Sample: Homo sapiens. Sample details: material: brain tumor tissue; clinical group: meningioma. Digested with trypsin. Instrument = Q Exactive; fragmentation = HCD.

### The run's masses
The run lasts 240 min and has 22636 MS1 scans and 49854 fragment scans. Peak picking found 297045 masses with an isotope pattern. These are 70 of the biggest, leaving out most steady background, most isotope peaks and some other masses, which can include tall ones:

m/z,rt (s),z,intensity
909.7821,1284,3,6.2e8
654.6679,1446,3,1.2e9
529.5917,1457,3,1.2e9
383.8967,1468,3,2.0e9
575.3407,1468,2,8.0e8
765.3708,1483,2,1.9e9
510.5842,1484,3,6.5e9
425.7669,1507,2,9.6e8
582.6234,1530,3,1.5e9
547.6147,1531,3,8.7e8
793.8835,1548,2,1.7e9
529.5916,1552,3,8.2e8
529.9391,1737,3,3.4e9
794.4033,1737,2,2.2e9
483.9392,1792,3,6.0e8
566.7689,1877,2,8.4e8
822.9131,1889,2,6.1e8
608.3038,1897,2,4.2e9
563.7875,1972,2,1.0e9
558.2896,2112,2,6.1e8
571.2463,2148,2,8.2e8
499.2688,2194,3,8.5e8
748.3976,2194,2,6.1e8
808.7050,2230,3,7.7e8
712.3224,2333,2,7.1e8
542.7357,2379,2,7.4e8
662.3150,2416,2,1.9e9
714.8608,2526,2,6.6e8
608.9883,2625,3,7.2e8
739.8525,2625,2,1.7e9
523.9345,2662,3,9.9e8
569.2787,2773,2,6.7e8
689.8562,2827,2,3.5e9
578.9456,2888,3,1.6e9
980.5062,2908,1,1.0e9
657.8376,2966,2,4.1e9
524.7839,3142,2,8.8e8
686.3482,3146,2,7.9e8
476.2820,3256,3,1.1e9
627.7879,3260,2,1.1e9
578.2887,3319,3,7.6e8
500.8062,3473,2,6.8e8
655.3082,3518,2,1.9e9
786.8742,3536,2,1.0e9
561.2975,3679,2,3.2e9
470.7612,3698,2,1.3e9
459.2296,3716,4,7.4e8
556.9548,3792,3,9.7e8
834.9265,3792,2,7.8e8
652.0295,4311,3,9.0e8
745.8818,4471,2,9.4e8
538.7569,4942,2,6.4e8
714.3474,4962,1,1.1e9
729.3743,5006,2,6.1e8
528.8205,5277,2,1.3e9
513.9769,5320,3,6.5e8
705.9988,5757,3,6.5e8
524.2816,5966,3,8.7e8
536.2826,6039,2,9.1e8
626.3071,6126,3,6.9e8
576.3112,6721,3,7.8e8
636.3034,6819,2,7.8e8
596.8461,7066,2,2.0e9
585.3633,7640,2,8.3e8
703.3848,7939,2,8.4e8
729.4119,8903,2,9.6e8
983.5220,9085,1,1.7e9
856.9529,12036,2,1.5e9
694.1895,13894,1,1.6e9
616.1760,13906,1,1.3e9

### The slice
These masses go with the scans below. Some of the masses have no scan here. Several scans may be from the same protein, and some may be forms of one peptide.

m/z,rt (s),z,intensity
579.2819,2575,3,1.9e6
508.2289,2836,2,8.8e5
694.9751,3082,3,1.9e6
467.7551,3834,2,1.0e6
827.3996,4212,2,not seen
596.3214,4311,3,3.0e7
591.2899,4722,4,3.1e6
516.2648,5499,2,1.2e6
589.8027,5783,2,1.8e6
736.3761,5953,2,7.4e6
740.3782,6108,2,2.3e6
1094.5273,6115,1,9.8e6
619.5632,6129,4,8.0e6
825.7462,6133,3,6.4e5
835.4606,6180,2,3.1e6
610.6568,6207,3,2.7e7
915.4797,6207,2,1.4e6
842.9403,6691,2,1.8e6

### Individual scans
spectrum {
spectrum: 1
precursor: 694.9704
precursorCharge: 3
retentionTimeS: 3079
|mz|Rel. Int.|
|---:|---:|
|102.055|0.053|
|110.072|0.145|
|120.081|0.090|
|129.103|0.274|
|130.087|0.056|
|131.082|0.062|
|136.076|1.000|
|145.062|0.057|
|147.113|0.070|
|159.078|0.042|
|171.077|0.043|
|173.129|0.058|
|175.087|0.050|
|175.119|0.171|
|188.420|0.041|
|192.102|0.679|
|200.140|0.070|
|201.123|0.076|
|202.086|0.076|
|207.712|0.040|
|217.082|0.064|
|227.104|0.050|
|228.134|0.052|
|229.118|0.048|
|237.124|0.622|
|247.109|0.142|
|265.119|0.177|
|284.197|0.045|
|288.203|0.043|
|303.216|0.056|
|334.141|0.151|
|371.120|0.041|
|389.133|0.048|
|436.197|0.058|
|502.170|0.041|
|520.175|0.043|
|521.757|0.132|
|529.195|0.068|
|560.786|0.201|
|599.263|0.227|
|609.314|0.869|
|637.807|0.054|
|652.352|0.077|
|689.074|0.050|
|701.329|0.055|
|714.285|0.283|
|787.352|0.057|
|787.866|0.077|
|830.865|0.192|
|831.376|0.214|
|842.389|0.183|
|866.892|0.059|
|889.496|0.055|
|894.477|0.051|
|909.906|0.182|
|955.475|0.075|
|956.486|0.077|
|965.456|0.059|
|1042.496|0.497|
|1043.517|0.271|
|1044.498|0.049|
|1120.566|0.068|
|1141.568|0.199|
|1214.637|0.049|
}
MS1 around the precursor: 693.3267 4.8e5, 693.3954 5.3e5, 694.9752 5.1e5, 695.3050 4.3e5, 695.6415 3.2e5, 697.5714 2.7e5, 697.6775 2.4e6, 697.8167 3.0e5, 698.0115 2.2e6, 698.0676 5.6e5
Identified fragments:
136.076,imm. Y
237.124,a2
1042.496,y8
714.285,y5
599.263,y4
1141.568,y9
830.865,y14++
842.389,y6
909.906,y16++
265.119,b2
175.119,y1
334.141,b3-H2O
247.109,b2-H2O
521.757,y8++
956.486,y7 M+1
201.123,int SL
955.475,y7
131.082,int SA-CO
436.197,y3
173.129,int SL-CO
145.062,int SG
787.352,y13++
701.329,y11++
102.055,imm. E
389.133,int SGDE
159.078,int SA
First choice: YTSASGDEMVSLKDYC[Carbamidomethyl]TR
Posterior probability: 90%
From: Heat shock protein HSP 90-alpha (HSP90AA1, P07900)

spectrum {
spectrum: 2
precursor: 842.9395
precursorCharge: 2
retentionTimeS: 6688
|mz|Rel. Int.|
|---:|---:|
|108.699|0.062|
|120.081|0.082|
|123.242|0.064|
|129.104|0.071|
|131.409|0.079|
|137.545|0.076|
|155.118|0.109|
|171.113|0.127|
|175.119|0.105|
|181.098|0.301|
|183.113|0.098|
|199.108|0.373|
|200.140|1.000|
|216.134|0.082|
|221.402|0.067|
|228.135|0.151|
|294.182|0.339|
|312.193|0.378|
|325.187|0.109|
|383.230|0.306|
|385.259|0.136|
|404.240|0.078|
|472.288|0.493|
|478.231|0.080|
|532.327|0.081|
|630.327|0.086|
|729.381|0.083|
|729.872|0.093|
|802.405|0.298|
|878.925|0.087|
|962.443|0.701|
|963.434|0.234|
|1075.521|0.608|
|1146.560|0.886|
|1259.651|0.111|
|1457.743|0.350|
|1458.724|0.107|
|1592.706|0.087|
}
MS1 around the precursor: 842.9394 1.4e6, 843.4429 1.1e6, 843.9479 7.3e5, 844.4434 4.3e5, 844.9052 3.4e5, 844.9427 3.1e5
Identified fragments:
200.140,a2
1146.560,y10
962.443,y8
1075.521,y9
472.288,y4
312.193,int LPT
199.108,int PT
1457.743,y13
294.182,int LPT-H2O
383.230,int PTIA
181.098,int PT-H2O
802.405,y7
228.135,b2
385.259,y3
171.113,int PT-CO
1259.651,y11
325.187,b3
175.119,y1
630.327,y11++
729.381,y13++
First choice: NLPTIALC[Carbamidomethyl]NTDSPLR
Posterior probability: 99%
From: Small ribosomal subunit protein uS2 (RPSA, P08865) (or a close relative)

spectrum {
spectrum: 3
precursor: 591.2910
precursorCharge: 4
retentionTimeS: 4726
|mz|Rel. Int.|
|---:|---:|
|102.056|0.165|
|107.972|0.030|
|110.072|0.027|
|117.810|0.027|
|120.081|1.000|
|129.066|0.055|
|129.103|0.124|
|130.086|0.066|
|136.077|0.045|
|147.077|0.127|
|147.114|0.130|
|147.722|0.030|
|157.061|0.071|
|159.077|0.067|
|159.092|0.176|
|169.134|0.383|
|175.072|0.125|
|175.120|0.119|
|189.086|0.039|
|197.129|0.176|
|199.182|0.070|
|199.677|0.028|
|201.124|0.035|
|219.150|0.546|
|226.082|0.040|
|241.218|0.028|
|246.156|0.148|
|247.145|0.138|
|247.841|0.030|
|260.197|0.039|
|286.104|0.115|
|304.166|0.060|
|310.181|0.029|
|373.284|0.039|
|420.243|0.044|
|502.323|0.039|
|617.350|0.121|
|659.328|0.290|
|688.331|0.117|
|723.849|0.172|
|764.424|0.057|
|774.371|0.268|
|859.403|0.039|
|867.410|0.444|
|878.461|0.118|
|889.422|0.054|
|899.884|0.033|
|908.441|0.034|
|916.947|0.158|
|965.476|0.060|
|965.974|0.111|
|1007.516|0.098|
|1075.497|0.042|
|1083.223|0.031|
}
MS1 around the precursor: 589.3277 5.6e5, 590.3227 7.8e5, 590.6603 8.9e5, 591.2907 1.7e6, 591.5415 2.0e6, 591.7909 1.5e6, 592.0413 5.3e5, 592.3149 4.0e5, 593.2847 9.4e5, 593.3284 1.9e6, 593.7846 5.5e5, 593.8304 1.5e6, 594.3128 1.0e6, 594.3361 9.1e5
Identified fragments:
120.081,imm. F
219.150,a2
867.410,y14++
169.134,int PV-CO
659.328,y5
774.371,y13++
197.129,int PV
159.092,imm. W
723.849,y12++
102.056,imm. E
916.947,y15++
246.156,y2
247.145,b2
175.120,y1
688.331,y11++
965.974,y16++ M+1
965.476,y16++
304.166,b3
136.077,imm. Y
908.441,y15-NH3++
110.072,imm. H
First choice: FVGEPVWTAYNRPADHFEAR
Posterior probability: 99%
From: Acireductone dioxygenase (ADI1, Q9BV57)

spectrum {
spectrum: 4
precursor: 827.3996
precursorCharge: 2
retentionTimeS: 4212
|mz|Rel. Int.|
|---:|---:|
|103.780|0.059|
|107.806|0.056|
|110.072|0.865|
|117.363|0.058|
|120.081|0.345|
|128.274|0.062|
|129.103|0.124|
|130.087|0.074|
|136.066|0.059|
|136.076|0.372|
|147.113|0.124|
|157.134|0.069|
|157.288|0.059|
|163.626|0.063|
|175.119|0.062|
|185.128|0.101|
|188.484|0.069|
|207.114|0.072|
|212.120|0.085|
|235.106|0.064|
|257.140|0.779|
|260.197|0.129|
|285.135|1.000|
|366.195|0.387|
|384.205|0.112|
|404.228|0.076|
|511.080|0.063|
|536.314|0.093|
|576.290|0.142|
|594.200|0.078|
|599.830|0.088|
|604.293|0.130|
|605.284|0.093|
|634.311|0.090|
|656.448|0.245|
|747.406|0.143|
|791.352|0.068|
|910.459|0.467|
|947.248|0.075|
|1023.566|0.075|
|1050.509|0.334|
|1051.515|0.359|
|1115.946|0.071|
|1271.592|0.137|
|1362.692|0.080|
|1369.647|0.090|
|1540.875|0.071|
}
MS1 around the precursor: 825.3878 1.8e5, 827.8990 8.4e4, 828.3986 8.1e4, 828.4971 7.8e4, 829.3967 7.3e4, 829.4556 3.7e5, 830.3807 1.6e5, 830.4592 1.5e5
Identified fragments:
285.135,b2
110.072,imm. H
257.140,a2
366.195,b3-H2O
136.076,imm. Y
1051.515,y9 M+1
120.081,imm. F
1050.509,y9
576.290,a5
604.293,b5
260.197,y2
129.103,y1-H2O
147.113,y1
384.205,b3
536.314,y4
634.311,y5-NH3
1369.647,y12
130.087,y1-NH3
First choice: HFVGYPTNSDFELK
Posterior probability: 90%
From: Prostaglandin reductase 1 (PTGR1, Q14914)

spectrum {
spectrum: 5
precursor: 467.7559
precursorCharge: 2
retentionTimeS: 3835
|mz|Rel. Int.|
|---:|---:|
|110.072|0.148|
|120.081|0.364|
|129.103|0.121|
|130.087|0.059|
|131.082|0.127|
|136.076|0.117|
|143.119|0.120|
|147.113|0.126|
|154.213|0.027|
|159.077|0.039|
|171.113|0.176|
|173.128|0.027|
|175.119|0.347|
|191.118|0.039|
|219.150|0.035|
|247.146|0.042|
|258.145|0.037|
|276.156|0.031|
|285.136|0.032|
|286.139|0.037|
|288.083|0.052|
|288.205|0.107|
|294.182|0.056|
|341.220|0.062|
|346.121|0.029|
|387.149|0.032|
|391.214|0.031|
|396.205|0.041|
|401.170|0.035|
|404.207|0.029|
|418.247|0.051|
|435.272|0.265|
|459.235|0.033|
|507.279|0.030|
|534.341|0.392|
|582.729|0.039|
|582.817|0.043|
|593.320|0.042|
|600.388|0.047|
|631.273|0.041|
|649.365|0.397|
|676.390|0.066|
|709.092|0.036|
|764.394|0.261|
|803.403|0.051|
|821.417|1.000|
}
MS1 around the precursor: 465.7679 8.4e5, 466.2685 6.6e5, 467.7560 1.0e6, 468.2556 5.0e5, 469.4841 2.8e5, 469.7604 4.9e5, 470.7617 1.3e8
Identified fragments:
821.417,y7
649.365,y5
534.341,y4
120.081,imm. F
175.119,y1
435.272,y3
764.394,y6
171.113,b2
143.119,a2
288.205,y2
288.083,int GDD
418.247,y3-NH3
803.403,y7-H2O
247.146,int VF
258.145,a3
286.139,b3
401.170,b4
219.150,int VF-CO
459.235,prec-NH3++
387.149,int GDDV
First choice: LGDDVFLR
Posterior probability: 99%
From: Glycogen phosphorylase, liver form (PYGL, P06737)

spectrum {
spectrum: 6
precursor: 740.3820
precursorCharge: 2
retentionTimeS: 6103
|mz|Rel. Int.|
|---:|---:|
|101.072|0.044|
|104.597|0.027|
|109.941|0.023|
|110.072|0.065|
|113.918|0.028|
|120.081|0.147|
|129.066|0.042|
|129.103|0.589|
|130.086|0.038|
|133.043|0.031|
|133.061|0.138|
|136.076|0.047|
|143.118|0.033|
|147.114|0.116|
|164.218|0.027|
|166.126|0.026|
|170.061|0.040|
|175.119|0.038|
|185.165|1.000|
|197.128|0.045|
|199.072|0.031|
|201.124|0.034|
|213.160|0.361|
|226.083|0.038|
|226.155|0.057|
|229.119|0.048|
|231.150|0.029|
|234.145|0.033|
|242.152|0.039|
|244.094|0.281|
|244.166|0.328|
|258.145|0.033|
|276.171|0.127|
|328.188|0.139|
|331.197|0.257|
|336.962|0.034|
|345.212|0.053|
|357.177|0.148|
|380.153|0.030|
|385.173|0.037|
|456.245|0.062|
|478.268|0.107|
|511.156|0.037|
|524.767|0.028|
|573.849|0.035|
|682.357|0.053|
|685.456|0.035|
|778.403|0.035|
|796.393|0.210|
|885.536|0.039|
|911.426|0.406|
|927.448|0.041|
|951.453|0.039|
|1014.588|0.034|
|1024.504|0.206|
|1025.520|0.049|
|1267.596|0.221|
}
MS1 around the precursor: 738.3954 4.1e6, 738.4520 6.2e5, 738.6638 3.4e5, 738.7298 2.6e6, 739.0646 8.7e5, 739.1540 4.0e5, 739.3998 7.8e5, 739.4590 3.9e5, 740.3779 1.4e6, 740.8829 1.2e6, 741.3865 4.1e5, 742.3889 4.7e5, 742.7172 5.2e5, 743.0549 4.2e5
Identified fragments:
185.165,a2
129.103,y1-H2O
911.426,y8
213.160,b2
244.166,y2
244.094,int DQ
331.197,y3
1267.596,y11
796.393,y7
1024.504,y9
357.177,int IDQ
120.081,imm. F
328.188,b3
147.114,y1
478.268,y4
456.245,b4
226.155,y2-H2O
682.357,y6
229.119,int ID
101.072,imm. Q
242.152,int QI
130.086,y1-NH3
201.124,int ID-CO
First choice: VIDQIDNGFFSPK
Posterior probability: 99%
From: Glycogen phosphorylase, liver form (PYGL, P06737)

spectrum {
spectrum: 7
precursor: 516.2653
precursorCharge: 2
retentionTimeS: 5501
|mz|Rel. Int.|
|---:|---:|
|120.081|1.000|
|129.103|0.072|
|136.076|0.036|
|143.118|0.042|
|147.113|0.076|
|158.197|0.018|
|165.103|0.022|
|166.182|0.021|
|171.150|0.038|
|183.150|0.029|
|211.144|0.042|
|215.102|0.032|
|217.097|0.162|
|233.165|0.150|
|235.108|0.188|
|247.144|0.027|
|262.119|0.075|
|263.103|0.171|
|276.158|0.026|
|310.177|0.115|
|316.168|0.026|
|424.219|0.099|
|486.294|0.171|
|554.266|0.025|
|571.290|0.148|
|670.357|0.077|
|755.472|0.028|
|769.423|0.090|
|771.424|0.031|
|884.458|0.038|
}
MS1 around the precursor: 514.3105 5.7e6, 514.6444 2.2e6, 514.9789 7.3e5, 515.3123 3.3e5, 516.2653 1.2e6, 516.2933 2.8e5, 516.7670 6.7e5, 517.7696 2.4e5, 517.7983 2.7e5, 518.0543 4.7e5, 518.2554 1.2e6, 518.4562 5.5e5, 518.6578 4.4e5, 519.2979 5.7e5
Identified fragments:
120.081,imm. F
235.108,a2
263.103,b2
571.290,y4
310.177,y2
424.219,y3
769.423,y6
670.357,y5
147.113,y1
262.119,int FN
129.103,y1-H2O
884.458,y7
136.076,imm. Y
215.102,int DV
247.144,int VF
554.266,y4-NH3
First choice: FDVVFNYK
Posterior probability: 99%
From: Prostaglandin reductase 1 (PTGR1, Q14914)

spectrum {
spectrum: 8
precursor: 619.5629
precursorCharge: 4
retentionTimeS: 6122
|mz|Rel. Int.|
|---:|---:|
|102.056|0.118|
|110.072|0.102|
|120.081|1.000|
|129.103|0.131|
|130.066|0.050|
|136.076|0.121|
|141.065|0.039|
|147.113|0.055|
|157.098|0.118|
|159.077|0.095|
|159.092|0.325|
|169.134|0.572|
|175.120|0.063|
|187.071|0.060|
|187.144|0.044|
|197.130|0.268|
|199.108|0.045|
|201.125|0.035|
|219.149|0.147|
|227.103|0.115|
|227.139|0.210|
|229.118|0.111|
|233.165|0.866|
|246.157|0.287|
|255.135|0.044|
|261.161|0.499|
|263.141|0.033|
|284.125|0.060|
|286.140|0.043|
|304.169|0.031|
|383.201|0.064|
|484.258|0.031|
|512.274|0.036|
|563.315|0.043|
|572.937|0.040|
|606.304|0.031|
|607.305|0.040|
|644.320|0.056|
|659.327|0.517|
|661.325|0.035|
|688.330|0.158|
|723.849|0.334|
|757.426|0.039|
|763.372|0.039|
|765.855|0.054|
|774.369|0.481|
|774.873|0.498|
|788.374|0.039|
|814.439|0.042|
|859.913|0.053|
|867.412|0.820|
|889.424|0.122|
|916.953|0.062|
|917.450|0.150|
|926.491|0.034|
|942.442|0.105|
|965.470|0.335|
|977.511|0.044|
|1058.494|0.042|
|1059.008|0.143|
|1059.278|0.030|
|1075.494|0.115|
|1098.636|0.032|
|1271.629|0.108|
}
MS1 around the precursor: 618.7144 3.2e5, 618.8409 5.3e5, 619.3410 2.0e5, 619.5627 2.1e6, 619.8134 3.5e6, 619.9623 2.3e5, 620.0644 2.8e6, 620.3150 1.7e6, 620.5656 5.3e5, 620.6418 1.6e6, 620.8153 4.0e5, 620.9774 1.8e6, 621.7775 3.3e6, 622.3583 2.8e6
Compared with scan 3, this peptide measures about 113.09 Da heavier. Shared peaks include scan 3's y2, y5, y11++, y12++, y13++, y14++, y15++ and y16++.
Identified fragments:
120.081,imm. F
233.165,a2
867.412,y14++
169.134,int PV-CO
659.327,y5
261.161,b2
774.873,y13++ M+1
774.369,y13++
965.470,y16++
723.849,y12++
159.092,imm. W
246.157,y2
197.130,int PV
688.330,y11++
129.103,int VG-CO
136.076,imm. Y
157.098,int VG
102.056,imm. E
227.103,int EP
942.442,y8
110.072,imm. H
159.077,int GE-CO
175.120,y1
916.953,y15++
284.125,int GEP
187.071,int GE
765.855,y13-NH3++
199.108,int EP-CO
286.140,int VGE
1058.494,y18++
484.258,int PVWT
First choice: LFVGEPVWTAYNRPADHFEAR
Posterior probability: 99%
From: Acireductone dioxygenase (ADI1, Q9BV57)

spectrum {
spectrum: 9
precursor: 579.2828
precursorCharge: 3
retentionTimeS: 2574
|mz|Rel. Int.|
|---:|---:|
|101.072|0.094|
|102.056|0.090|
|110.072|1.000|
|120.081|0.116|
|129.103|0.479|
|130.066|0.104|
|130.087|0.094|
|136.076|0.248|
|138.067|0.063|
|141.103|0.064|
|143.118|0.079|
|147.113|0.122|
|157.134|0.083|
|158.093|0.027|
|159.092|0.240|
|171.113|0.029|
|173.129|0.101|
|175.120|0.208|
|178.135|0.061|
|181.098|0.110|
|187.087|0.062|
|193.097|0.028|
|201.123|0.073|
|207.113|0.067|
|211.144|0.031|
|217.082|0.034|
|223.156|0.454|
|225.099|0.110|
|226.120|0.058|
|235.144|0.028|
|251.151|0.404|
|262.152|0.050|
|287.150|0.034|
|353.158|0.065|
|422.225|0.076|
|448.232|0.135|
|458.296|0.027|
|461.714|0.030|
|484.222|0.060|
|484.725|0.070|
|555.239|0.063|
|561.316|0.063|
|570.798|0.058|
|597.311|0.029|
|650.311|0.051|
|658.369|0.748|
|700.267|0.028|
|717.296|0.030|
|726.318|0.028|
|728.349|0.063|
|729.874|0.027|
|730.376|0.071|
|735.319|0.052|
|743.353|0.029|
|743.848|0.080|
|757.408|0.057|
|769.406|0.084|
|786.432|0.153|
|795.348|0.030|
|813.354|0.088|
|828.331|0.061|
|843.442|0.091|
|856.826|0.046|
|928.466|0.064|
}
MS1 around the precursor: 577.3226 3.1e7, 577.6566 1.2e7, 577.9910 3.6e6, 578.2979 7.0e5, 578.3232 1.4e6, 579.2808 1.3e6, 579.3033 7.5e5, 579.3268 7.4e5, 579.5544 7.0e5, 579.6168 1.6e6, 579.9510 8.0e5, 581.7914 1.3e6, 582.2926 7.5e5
Identified fragments:
110.072,imm. H
658.369,y5
223.156,a2
251.151,b2
159.092,imm. W
175.120,y1
786.432,y6
448.232,y3
225.099,int SH
101.072,imm. Q
813.354,b7
769.406,y6-NH3
353.158,int SHQ
561.316,y4
226.120,int QP
650.311,y11++
262.152,y2
211.144,int PL
795.348,b7-H2O
743.353,y12++
726.318,b6
158.093,y1-NH3
First choice: HLWSSDSHQPLWSR
Posterior probability: 99%
From: Echinoderm microtubule-associated protein-like 2 (EML2, O95834)

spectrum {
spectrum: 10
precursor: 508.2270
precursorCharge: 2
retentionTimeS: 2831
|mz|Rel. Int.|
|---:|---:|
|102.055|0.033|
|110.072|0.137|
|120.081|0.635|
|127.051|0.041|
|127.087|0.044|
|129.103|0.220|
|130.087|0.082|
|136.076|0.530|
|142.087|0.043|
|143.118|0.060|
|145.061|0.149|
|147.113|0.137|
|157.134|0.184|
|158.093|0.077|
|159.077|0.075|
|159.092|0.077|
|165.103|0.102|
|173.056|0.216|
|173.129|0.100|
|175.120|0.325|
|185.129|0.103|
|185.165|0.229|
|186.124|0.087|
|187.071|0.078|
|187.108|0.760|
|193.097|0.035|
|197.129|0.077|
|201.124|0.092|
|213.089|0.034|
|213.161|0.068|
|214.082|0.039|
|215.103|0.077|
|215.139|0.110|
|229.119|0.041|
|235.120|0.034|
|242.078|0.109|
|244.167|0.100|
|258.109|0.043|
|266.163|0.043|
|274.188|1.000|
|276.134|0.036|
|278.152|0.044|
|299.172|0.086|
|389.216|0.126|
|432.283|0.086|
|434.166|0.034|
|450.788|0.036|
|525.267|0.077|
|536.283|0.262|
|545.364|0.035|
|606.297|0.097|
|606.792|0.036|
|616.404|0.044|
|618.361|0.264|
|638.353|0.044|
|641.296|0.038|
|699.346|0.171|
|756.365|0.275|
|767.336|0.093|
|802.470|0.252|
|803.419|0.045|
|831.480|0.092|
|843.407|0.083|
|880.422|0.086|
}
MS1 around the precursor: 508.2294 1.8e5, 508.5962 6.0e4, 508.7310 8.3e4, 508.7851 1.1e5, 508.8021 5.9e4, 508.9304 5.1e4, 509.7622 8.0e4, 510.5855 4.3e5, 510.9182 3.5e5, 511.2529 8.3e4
Identified fragments:
274.188,y2
187.108,int DV-CO
120.081,imm. F
136.076,imm. Y
175.120,y1
756.365,y6
536.283,y4
173.056,b2
699.346,y5
145.061,a2
389.216,y3
242.078,b3-H2O
843.407,y7
158.093,y1-NH3
215.103,int DV
First choice: DGSGYFDVR
Posterior probability: 99%
From: Acireductone dioxygenase (ADI1, Q9BV57)

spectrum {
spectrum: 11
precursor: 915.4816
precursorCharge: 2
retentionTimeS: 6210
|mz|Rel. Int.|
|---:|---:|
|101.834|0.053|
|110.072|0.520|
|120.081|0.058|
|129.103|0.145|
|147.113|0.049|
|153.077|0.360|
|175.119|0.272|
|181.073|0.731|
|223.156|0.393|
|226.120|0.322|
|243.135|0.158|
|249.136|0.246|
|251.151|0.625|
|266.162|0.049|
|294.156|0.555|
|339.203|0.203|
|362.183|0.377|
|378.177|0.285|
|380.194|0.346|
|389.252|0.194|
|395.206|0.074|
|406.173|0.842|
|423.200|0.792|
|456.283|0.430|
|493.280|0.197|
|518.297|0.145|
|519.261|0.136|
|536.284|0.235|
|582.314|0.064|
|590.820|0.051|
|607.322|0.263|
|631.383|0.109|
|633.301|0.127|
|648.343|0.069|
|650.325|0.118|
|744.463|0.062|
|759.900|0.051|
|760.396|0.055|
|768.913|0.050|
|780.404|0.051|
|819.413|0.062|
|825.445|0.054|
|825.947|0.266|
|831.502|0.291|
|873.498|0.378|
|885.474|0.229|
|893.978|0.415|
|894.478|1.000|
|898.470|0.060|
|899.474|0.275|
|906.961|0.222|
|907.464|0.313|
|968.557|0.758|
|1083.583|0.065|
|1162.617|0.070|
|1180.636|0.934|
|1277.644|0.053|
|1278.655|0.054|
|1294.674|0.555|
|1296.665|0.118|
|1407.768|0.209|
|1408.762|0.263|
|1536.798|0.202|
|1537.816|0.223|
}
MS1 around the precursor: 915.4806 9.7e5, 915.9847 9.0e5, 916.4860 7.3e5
Identified fragments:
1180.636,y10
423.200,b3
968.557,y8
181.073,b1
294.156,b2
1294.674,y11
110.072,imm. H
153.077,a1
907.464,prec-NH3++ M+1
831.502,y7
175.119,y1
1408.762,y12 M+1
536.284,b4
906.961,prec-NH3++
1407.768,y12
1536.798,y13
389.252,y3
243.135,int LE
518.297,y4
633.301,b5-NH3
650.325,b5
631.383,y5
395.206,a3
1162.617,y10-H2O
1083.583,y9
582.314,y10-NH3++
819.413,b14-H2O++
744.463,y6
760.396,y13-NH3++
1278.655,y11-NH3 M+1
825.445,y14++
1277.644,y11-NH3
590.820,y10++
759.900,y13-H2O++
768.913,y13++
266.162,a2
First choice: [Carbamyl]-HLEINPDHSIIETLR
Posterior probability: 90%
From: Heat shock protein HSP 90-alpha (HSP90AA1, P07900)

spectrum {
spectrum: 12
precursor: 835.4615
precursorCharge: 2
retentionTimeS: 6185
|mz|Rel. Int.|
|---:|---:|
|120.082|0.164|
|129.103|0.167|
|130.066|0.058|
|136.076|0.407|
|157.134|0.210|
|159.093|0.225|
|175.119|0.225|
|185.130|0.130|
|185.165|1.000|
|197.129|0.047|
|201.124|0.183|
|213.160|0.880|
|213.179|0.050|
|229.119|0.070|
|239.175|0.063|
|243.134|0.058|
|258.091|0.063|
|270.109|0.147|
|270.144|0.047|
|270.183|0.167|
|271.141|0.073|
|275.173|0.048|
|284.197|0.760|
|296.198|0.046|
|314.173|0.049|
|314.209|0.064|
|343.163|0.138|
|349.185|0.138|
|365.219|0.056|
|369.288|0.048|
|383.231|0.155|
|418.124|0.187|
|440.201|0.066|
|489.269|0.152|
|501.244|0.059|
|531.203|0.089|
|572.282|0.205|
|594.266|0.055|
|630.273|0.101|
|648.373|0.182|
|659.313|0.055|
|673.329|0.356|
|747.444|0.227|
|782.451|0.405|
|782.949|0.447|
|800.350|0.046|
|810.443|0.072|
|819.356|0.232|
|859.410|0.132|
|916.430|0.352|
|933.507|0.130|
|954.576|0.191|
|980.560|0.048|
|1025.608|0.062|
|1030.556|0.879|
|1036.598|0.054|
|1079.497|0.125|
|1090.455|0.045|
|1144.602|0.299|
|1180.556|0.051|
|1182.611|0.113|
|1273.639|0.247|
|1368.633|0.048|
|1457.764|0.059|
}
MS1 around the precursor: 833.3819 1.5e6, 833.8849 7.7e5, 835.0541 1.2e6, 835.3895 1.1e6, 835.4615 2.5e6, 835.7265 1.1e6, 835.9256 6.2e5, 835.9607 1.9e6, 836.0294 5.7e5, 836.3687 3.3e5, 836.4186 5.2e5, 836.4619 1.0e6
Identified fragments:
185.165,a2
213.160,b2
1030.556,y10
284.197,b3
1144.602,y11
1273.639,y12
747.444,y7
175.119,y1
157.134,int AI-CO
201.124,int IS
648.373,y6
349.185,y3
933.507,y9
185.130,int AI
1457.764,y14
243.134,int IE
314.173,int AIE
First choice: IVAIENPADVSVISSR
Posterior probability: 99%
From: Small ribosomal subunit protein uS2 (RPSA, P08865) (or a close relative)

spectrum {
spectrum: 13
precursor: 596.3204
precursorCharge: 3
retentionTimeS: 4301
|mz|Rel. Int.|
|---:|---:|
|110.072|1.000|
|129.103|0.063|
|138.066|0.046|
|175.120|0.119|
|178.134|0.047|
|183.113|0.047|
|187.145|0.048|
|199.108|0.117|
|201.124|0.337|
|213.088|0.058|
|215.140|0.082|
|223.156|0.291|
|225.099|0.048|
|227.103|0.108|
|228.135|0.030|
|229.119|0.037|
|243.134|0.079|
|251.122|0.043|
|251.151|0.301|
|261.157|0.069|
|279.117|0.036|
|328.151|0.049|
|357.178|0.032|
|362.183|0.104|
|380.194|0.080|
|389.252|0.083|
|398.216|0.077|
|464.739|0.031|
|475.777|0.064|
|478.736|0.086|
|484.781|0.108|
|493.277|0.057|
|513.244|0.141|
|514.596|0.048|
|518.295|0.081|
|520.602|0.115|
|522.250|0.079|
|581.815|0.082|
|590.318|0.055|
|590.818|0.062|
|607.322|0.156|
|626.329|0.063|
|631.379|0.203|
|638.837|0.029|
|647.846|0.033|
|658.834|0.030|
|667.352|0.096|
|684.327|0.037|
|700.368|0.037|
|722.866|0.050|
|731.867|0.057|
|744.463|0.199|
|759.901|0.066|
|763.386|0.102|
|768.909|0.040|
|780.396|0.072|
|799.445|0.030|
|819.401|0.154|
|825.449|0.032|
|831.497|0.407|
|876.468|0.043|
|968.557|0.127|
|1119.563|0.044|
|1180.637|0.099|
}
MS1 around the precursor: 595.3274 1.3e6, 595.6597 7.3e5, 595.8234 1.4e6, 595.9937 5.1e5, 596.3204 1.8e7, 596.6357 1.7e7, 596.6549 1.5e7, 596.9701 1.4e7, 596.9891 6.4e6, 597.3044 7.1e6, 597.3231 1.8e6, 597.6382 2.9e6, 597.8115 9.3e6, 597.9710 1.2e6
Against scan 11, this peptide measures about 43.01 Da lighter. Recurring here: that scan's y5, y6, y7, y8, y10, y10++, y13++ and y14++. Shifted by that mass: scan 11's b2 to 251.151, b3 to 380.194, b4 to 493.277, b5 to 607.322.
Identified fragments:
110.072,imm. H
831.497,y7
201.124,int SI
251.151,b2
223.156,a2
631.379,y5
744.463,y6
607.322,b5
819.401,b7
513.244,b9-H2O++
968.557,y8
175.120,y1
484.781,y8++
362.183,b3-H2O
1180.637,y10
478.736,b8++
389.252,y3
581.815,y10-H2O++
215.140,int TL
518.295,y4
380.194,b3
522.250,b9++
243.134,int LE
759.901,y13-H2O++
475.777,y8-H2O++
626.329,b11-H2O++
590.818,y10++
213.088,int PD
493.277,b4
590.318,prec-H2O+++
187.145,int TL-CO
225.099,int HS
183.113,int SI-H2O
768.909,y13++
647.846,y11++
825.449,y14++
357.178,int EIN
228.135,int IN
638.837,y11-H2O++
First choice: HLEINPDHSIIETLR
Posterior probability: 99%
From: Heat shock protein HSP 90-alpha (HSP90AA1, P07900)
Another precursor seems to contribute: DLPETLNELHLDHNK (3+, m/z 596.64): b2 229.119, y2 261.157, y3 398.216, y6 763.386, y7 876.468, y9 1119.563

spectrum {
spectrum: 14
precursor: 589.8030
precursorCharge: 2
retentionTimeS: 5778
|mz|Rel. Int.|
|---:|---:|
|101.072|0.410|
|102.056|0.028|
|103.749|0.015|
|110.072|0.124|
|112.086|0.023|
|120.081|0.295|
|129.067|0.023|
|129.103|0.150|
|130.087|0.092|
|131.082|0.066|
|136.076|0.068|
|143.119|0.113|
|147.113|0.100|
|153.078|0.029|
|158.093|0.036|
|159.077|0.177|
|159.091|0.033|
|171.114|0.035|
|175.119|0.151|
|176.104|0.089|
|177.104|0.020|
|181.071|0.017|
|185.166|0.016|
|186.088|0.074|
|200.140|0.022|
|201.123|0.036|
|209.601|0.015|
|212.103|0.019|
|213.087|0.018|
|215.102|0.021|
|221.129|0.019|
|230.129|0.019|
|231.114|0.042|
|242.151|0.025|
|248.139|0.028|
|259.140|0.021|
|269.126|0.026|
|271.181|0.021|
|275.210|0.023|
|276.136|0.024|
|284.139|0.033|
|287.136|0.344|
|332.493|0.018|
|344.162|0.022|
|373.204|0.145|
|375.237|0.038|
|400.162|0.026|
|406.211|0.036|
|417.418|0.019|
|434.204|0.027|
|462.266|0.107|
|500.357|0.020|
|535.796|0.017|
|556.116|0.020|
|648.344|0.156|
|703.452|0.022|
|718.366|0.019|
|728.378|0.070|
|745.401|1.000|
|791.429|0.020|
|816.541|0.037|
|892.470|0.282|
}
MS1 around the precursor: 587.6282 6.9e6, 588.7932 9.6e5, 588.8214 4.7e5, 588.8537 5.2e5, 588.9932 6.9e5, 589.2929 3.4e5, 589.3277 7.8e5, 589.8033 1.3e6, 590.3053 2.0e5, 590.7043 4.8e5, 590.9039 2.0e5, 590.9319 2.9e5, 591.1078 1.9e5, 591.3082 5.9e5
Identified fragments:
745.401,y6
101.072,imm. Q
287.136,b3
120.081,imm. F
892.470,y7
159.077,b2
648.344,y5
175.119,y1
373.204,y6++
462.266,y4
186.088,int GQ
728.378,y6-NH3
131.082,a2
375.237,y3
158.093,y1-NH3
406.211,a4
201.123,int SL
159.091,imm. W
284.139,int PW
248.139,int QF-CO
434.204,b4
269.126,b3-H2O
276.136,int QF
112.086,imm. R-NH3
271.181,y2-NH3
259.140,a3
First choice: TGQFPWSSLR
Posterior probability: 99%
From: Sorting and assembly machinery component 50 homolog (SAMM50, Q9Y512)

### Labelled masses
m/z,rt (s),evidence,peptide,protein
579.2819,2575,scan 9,HLWSSDSHQPLWSR,EML2
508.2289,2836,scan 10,DGSGYFDVR,ADI1
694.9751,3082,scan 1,YTSASGDEMVSLKDYC[Carbamidomethyl]TR,HSP90AA1
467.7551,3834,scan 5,LGDDVFLR,PYGL
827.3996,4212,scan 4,HFVGYPTNSDFELK,PTGR1
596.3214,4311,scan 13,HLEINPDHSIIETLR,HSP90AA1
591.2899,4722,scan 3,FVGEPVWTAYNRPADHFEAR,ADI1
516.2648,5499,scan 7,FDVVFNYK,PTGR1
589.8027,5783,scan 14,TGQFPWSSLR,SAMM50
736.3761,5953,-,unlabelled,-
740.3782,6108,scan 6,VIDQIDNGFFSPK,PYGL
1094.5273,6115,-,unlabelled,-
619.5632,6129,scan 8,LFVGEPVWTAYNRPADHFEAR,ADI1
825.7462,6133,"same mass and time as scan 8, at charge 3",LFVGEPVWTAYNRPADHFEAR,ADI1
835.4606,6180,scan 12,IVAIENPADVSVISSR,RPSA (or a close relative)
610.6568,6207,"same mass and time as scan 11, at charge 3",[Carbamyl]-HLEINPDHSIIETLR,HSP90AA1
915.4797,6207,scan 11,[Carbamyl]-HLEINPDHSIIETLR,HSP90AA1
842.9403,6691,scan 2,NLPTIALC[Carbamidomethyl]NTDSPLR,RPSA (or a close relative)

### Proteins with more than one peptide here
- Scans 1, 11 and 13: 2 peptides of Heat shock protein HSP 90-alpha (HSP90AA1, P07900). These scans cover residues 466-483 and 633-647 of its 732 residues.
- Scans 2 and 12: 2 peptides of Small ribosomal subunit protein uS2 (RPSA, P08865). These scans cover residues 65-80 and 141-155 of its 295 residues. Each could also come from a close relative.
- Scans 3, 8 and 10: 3 peptides of Acireductone dioxygenase (ADI1, Q9BV57). These scans cover residues 100-108 and 148-168 of its 179 residues.
- Scans 4 and 7: 2 peptides of Prostaglandin reductase 1 (PTGR1, Q14914). These scans cover residues 12-25 and 187-194 of its 329 residues.
- Scans 5 and 6: 2 peptides of Glycogen phosphorylase, liver form (PYGL, P06737). These scans cover residues 526-533 and 742-754 of its 847 residues.